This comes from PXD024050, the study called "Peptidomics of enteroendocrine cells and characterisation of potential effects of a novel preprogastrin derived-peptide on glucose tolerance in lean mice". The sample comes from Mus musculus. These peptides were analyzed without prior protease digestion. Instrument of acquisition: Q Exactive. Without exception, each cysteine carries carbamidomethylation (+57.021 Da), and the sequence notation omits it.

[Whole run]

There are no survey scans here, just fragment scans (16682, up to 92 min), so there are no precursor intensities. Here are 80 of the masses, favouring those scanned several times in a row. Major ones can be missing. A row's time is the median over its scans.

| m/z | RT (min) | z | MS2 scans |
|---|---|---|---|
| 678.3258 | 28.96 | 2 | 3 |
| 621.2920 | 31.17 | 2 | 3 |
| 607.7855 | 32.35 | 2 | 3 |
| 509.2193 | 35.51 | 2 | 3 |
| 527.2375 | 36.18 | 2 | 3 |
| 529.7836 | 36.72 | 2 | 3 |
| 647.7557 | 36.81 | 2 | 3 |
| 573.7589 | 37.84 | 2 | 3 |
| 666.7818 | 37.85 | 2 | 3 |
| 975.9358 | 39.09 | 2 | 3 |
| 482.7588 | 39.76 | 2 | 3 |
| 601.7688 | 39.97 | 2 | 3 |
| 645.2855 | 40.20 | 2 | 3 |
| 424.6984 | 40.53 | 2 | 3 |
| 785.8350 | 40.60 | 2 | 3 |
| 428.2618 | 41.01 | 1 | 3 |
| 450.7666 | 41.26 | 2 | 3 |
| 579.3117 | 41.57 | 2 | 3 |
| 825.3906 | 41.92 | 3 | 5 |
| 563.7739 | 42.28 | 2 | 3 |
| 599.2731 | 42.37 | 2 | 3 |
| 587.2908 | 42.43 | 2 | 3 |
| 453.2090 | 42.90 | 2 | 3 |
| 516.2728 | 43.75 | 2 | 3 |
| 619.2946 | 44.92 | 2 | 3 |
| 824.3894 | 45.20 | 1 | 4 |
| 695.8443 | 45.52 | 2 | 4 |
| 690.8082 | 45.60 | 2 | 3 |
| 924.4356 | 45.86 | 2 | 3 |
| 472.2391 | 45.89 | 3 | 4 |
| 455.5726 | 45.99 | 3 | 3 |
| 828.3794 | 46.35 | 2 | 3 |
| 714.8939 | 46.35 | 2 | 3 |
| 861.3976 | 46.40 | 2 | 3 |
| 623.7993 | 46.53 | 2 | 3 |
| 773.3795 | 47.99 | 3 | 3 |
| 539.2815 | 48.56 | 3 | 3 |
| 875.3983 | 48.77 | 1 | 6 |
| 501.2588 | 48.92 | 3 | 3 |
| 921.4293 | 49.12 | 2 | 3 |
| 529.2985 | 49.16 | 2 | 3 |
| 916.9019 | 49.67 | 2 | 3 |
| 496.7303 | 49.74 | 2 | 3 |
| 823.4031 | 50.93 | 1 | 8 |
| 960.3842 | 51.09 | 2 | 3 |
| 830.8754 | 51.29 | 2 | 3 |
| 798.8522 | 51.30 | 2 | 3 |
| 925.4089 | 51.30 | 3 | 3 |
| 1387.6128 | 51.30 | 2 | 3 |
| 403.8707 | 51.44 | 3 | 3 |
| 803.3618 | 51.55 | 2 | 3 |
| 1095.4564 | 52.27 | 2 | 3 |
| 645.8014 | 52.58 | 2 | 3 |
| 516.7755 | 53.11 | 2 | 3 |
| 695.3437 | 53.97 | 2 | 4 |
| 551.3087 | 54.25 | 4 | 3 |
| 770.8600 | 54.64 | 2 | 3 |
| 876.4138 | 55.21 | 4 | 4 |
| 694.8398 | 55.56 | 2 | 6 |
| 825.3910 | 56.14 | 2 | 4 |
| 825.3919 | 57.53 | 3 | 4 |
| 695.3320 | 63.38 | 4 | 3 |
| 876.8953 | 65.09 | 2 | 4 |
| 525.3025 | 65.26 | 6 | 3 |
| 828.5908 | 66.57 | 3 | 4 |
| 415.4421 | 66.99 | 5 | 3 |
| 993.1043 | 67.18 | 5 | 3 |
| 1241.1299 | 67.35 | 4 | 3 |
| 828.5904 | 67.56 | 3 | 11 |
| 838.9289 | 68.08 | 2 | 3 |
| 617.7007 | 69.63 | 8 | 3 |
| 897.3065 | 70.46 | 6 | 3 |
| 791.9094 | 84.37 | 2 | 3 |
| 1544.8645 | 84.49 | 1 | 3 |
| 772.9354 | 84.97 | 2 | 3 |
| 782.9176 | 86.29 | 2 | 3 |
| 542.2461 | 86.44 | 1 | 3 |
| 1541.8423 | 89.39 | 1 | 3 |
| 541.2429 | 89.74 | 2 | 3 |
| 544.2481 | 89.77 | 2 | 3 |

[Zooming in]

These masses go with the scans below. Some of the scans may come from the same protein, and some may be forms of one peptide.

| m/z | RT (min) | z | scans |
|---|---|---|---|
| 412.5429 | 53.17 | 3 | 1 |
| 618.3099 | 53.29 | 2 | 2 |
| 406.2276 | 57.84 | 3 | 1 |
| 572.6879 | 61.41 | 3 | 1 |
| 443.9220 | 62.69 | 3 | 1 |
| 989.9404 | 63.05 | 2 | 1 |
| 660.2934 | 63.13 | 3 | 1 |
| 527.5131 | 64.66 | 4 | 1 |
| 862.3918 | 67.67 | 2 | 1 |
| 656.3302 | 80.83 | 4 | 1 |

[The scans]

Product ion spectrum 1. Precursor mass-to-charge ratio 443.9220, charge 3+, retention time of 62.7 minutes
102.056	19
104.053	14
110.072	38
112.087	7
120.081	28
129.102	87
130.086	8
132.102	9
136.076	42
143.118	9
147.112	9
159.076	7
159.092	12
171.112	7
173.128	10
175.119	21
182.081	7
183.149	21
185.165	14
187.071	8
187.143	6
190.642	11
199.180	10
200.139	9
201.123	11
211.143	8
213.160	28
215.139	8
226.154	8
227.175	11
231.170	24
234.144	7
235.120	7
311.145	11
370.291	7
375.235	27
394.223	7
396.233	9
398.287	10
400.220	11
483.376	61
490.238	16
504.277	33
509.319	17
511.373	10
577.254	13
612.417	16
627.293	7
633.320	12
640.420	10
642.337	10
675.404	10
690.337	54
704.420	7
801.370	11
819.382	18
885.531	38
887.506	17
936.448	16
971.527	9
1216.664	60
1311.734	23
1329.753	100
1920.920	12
Top candidate: RKLLEGEESRL
Match probability: 0.50
Could also be: RKLLEGEESRI, probability 0.50
Protein: Keratin, type II cytoskeletal 8 (Krt8, P11679) (or a close relative)
Peak assignments, assuming the first:
* 132.10 = y1
* 375.24 = y3
* 504.28 = y4
* 633.32 = y5
* 690.34 = y6
* 819.38 = y7
* 398.29 = b3
* 511.37 = b4
* 640.42 = b5
* 801.37 = y7-H2O
* 190.64 = b3-H2O++
* 370.29 = a3
* 483.38 = a4
* 612.42 = a5
* 1329.75 = precursor
* 102.06 = imm. E
* 112.09 = imm. R-NH3

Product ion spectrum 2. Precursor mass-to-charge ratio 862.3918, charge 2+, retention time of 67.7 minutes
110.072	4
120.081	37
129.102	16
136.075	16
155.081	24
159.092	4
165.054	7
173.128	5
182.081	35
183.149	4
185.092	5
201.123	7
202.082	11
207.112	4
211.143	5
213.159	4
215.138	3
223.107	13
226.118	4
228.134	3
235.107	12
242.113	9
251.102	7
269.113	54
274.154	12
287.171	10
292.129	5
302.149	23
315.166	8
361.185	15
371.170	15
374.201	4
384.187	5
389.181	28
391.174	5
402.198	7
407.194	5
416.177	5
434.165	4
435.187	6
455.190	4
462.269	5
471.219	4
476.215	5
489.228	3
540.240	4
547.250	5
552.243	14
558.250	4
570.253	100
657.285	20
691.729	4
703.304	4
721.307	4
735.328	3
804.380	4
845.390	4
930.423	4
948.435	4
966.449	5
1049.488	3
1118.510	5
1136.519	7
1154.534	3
Top candidate: SGGLSSSYGGLTSPGFSY
Match probability: 0.99
Protein: Keratin, type II cytoskeletal 8 (Krt8, P11679) (or a close relative)
Peak assignments:
* 182.08 = y1
* 269.11 = y2
* 416.18 = y3
* 570.25 = y5
* 657.29 = y6
* 202.08 = b3
* 315.17 = b4
* 402.20 = b5
* 489.23 = b6
* 966.45 = b11
* 1154.53 = b13
* 251.10 = y2-H2O
* 455.19 = y4-H2O
* 552.24 = y5-H2O
* 384.19 = b5-H2O
* 471.22 = b6-H2O
* 558.25 = b7-H2O
* 721.31 = b8-H2O
* 948.44 = b11-H2O
* 1049.49 = b12-H2O
* 1136.52 = b13-H2O
* 287.17 = a4
* 374.20 = a5
* 155.08 = int. PG
* 173.13 = int. LS-CO
* 185.09 = int. SP
* 201.12 = int. LS
* 207.11 = int. FS-CO
* 215.14 = int. LT
* 228.13 = int. GGL
* 235.11 = int. FS
* 242.11 = int. SPG
* 292.13 = int. GFS
* 302.15 = int. PGF
* 389.18 = int. SPGF
* 120.08 = imm. F
* 136.08 = imm. Y

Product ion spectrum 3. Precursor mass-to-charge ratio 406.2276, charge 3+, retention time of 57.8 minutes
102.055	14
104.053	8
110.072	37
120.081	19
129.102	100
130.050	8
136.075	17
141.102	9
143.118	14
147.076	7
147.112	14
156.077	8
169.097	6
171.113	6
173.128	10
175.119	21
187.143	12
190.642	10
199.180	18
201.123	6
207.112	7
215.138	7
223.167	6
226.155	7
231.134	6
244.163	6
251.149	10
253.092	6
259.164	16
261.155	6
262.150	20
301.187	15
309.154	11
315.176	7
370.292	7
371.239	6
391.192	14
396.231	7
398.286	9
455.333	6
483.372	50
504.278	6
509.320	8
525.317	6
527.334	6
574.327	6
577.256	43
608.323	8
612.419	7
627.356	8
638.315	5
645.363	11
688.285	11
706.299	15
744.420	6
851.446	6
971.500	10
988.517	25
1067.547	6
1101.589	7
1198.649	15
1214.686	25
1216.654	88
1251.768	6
Top candidate: RKLLEGEESR
Match probability: 0.98
Protein: Keratin, type II cytoskeletal 8 (Krt8, P11679) (or a close relative)
Peak assignments:
* 175.12 = y1
* 262.15 = y2
* 391.19 = y3
* 577.26 = y5
* 706.30 = y6
* 398.29 = b3
* 688.29 = y6-H2O
* 190.64 = b3-H2O++
* 370.29 = a3
* 1216.65 = precursor
* 102.06 = imm. E

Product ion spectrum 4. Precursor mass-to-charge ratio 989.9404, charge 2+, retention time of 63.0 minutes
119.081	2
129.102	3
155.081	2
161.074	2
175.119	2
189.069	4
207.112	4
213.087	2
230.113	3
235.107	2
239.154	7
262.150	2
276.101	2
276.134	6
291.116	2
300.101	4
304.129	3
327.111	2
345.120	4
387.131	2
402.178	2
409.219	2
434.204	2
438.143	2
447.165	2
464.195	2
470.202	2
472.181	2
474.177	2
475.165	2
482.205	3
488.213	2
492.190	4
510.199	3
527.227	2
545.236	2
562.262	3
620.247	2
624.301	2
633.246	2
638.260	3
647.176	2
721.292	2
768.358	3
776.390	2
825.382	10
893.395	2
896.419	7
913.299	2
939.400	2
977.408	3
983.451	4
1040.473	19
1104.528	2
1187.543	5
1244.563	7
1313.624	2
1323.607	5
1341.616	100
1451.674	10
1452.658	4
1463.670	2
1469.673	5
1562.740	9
Top candidate: GMSSFQPGFGSAGGSNTFSR
Match probability: 0.99
Protein: Keratin, type II cytoskeletal 8 (Krt8, P11679) (or a close relative)
Peak assignments:
* 175.12 = y1
* 262.15 = y2
* 409.22 = y3
* 768.36 = y7
* 825.38 = y8
* 896.42 = y9
* 983.45 = y10
* 1040.47 = y11
* 1187.54 = y12
* 1244.56 = y13
* 1341.62 = y14
* 1469.67 = y15
* 189.07 = b2
* 276.10 = b3
* 510.20 = b5
* 638.26 = b6
* 939.40 = b9
* 1323.61 = y14-H2O
* 1451.67 = y15-H2O
* 1452.66 = y15-NH3
* 345.12 = b4-H2O
* 492.19 = b5-H2O
* 620.25 = b6-H2O
* 161.07 = a2
* 482.21 = a5
* 155.08 = int. PG
* 207.11 = int. SF-CO
* 235.11 = int. SF
* 276.13 = int. FQ

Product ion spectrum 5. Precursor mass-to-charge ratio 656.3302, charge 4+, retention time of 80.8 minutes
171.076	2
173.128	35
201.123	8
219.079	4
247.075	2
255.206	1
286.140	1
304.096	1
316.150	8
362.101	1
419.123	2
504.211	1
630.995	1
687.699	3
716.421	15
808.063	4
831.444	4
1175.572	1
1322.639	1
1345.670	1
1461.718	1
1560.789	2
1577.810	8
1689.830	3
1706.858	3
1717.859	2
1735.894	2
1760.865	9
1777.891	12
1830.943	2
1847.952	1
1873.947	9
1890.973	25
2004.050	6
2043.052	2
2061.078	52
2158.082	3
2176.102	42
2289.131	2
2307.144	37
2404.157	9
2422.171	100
Top candidate: SLDMDGIIAEVRAQYEDIANRSR
Match probability: 0.99
Protein: Keratin, type II cytoskeletal 8 (Krt8, P11679) (or a close relative)
Peak assignments:
* 716.42 = y6
* 831.44 = y7
* 1322.64 = y11
* 1577.81 = y13
* 1706.86 = y14
* 1777.89 = y15
* 1890.97 = y16
* 631.00 = y16+++
* 2004.05 = y17
* 2061.08 = y18
* 687.70 = y18+++
* 2176.10 = y19
* 2307.14 = y20
* 2422.17 = y21
* 808.06 = y21+++
* 201.12 = b2
* 316.15 = b3
* 1461.72 = y12-NH3
* 1560.79 = y13-NH3
* 1689.83 = y14-NH3
* 1760.87 = y15-NH3
* 1873.95 = y16-NH3
* 2043.05 = y18-H2O
* 2158.08 = y19-H2O
* 2289.13 = y20-H2O
* 2404.16 = y21-H2O
* 173.13 = a2
* 219.08 = int. DM-CO
* 247.08 = int. DM
* 286.14 = int. DGI
* 304.10 = int. MDG
* 362.10 = int. DMD
* 419.12 = int. DMDG

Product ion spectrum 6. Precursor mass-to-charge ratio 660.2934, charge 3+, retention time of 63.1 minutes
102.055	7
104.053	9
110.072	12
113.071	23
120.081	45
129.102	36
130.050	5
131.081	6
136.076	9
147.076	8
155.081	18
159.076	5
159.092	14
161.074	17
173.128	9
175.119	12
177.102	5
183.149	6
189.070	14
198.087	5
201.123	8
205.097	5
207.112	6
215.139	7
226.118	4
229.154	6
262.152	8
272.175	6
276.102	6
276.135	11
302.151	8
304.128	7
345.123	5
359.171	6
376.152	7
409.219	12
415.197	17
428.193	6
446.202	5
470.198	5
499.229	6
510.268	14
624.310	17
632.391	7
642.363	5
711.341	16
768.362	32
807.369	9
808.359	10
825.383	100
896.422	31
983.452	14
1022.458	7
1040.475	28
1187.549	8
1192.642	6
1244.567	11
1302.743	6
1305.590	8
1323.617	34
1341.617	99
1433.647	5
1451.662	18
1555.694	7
The same neutral mass as scan 4, in a different charge state and at about the same time. The peaks in common include scan 4's y7, y8, y9, y10, y11, y12, y13 and y14.
Top candidate: GMSSFQPGFGSAGGSNTFSR
Match probability: 0.99
Protein: Keratin, type II cytoskeletal 8 (Krt8, P11679) (or a close relative)
Peak assignments:
* 175.12 = y1
* 262.15 = y2
* 409.22 = y3
* 510.27 = y4
* 624.31 = y5
* 711.34 = y6
* 768.36 = y7
* 825.38 = y8
* 896.42 = y9
* 983.45 = y10
* 1040.48 = y11
* 1187.55 = y12
* 1244.57 = y13
* 1341.62 = y14
* 189.07 = b2
* 276.10 = b3
* 807.37 = y8-H2O
* 808.36 = y8-NH3
* 1022.46 = y11-H2O
* 1323.62 = y14-H2O
* 1451.66 = y15-H2O
* 345.12 = b4-H2O
* 161.07 = a2
* 131.08 = int. SA-CO
* 155.08 = int. PG
* 159.08 = int. SA
* 177.10 = int. GF-CO
* 205.10 = int. GF
* 226.12 = int. QP
* 276.14 = int. FQ
* 302.15 = int. PGF
* 359.17 = int. PGFG
* 446.20 = int. PGFGS
* 104.05 = imm. M
* 120.08 = imm. F

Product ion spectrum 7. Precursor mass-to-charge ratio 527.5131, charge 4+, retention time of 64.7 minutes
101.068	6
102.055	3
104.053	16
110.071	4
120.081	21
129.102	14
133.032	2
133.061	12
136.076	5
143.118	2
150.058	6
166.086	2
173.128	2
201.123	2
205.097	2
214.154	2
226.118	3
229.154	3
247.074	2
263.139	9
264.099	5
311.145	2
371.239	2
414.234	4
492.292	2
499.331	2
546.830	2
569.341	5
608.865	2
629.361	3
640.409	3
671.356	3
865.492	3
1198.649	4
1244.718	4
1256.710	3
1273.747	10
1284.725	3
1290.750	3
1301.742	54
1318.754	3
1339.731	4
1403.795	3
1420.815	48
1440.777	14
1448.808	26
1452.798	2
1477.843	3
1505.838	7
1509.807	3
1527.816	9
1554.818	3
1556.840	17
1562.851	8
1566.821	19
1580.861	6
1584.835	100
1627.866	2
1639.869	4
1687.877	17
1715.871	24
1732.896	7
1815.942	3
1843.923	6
Top candidate: RKLLEGEESRLESGMQNM
Match probability: 0.90
Protein: Keratin, type II cytoskeletal 8 (Krt8, P11679) (or a close relative)
Peak assignments:
* 150.06 = y1
* 264.10 = y2
* 640.41 = b5
* 1198.65 = b10
* 1440.78 = b12
* 1527.82 = b13
* 1584.84 = b14
* 1715.87 = b15
* 1843.92 = b16
* 247.07 = y2-NH3
* 1509.81 = b13-H2O
* 1566.82 = b14-H2O
* 1556.84 = a14
* 1687.88 = a15
* 1815.94 = a16
* 102.06 = imm. E
* 104.05 = imm. M

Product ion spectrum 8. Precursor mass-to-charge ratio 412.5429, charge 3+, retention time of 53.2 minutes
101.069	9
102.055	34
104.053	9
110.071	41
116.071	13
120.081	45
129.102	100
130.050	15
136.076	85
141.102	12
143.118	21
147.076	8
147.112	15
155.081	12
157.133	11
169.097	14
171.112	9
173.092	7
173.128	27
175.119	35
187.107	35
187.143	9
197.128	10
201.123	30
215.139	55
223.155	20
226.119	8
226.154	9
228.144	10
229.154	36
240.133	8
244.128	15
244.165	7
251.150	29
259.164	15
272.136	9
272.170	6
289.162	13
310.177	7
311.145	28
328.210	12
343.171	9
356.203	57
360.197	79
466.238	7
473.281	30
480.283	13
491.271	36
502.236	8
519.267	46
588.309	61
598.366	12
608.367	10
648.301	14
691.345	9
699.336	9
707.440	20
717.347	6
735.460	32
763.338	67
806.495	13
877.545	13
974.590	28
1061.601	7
Top candidate: RAQYEDIANR
Match probability: 0.99
Protein: Keratin, type II cytoskeletal 8 (Krt8, P11679) (or a close relative)
Peak assignments:
* 175.12 = y1
* 289.16 = y2
* 360.20 = y3
* 473.28 = y4
* 588.31 = y5
* 717.35 = y6
* 228.14 = b2
* 356.20 = b3
* 519.27 = b4
* 648.30 = b5
* 763.34 = b6
* 272.14 = y2-NH3
* 343.17 = y3-NH3
* 699.34 = y6-H2O
* 502.24 = b4-NH3
* 328.21 = a3
* 491.27 = a4
* 102.06 = imm. E
* 136.08 = imm. Y

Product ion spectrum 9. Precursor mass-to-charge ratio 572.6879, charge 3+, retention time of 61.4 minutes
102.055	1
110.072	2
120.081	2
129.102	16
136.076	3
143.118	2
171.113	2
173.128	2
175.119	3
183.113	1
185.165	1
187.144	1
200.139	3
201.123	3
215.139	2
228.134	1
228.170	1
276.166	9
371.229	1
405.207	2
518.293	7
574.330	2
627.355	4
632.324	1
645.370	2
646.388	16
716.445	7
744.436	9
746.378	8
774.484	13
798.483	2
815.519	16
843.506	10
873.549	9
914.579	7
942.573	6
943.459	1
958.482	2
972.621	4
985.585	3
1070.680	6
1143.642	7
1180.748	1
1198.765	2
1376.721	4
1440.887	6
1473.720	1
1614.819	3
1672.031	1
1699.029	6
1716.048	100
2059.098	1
Top candidate: SRTTKAVVVKKIETR
Match probability: 0.99
Protein: Keratin, type II cytoskeletal 8 (Krt8, P11679) (or a close relative)
Peak assignments:
* 175.12 = y1
* 276.17 = y2
* 405.21 = y3
* 518.29 = y4
* 646.39 = y5
* 774.48 = y6
* 873.55 = y7
* 972.62 = y8
* 574.33 = b5
* 645.37 = b6
* 744.44 = b7
* 843.51 = b8
* 942.57 = b9
* 1198.77 = b11
* 1440.89 = b13
* 627.36 = b6-H2O
* 1180.75 = b11-H2O
* 716.45 = a7
* 914.58 = a9
* 1716.05 = precursor
* 371.23 = int. KIE
* 102.06 = imm. E

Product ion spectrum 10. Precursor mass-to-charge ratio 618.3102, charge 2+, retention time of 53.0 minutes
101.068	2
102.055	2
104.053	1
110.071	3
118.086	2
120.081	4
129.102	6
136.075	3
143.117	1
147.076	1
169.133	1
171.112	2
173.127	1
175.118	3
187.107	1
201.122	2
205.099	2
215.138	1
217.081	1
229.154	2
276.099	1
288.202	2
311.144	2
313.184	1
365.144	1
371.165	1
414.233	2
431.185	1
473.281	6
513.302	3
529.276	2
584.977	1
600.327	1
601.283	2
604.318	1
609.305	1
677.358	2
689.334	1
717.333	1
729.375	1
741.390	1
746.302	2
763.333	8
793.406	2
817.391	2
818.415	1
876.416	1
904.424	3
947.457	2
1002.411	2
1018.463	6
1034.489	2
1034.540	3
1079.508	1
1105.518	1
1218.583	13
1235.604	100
Same neutral mass as scan 8, at another charge and at about the same time. The peaks in common include scan 8's b6, y1 and y4.
Top candidate: RAQYEDIANR
Match probability: 0.90
Protein: Keratin, type II cytoskeletal 8 (Krt8, P11679) (or a close relative)
Peak assignments:
* 175.12 = y1
* 473.28 = y4
* 1079.51 = y9
* 763.33 = b6
* 876.42 = b7
* 947.46 = b8
* 746.30 = b6-NH3
* 609.31 = precursor-H2O++
* 1235.60 = precursor
* 102.06 = imm. E
* 136.08 = imm. Y

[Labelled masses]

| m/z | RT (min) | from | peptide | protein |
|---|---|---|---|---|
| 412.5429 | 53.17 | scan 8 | RAQYEDIANR | Krt8 (or a close relative) |
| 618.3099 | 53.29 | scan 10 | RAQYEDIANR | Krt8 (or a close relative) |
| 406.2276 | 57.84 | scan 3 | RKLLEGEESR | Krt8 (or a close relative) |
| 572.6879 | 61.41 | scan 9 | SRTTKAVVVKKIETR | Krt8 (or a close relative) |
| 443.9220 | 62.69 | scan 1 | RKLLEGEESRL (I or L uncertain) | Krt8 (or a close relative) |
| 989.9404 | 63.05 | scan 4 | GMSSFQPGFGSAGGSNTFSR | Krt8 (or a close relative) |
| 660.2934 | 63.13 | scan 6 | GMSSFQPGFGSAGGSNTFSR | Krt8 (or a close relative) |
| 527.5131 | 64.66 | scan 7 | RKLLEGEESRLESGMQNM | Krt8 (or a close relative) |
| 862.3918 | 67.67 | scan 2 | SGGLSSSYGGLTSPGFSY | Krt8 (or a close relative) |
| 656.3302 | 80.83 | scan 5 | SLDMDGIIAEVRAQYEDIANRSR | Krt8 (or a close relative) |

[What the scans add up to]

- Scans 1, 2, 3, 4, 5, 6, 7, 8, 9 and 10: 8 peptides of Keratin, type II cytoskeletal 8 (Krt8, P11679). These scans cover residues 259-281, 398-415 and 426-476 of its 490 residues. 2 of the peptides could also come from a close relative.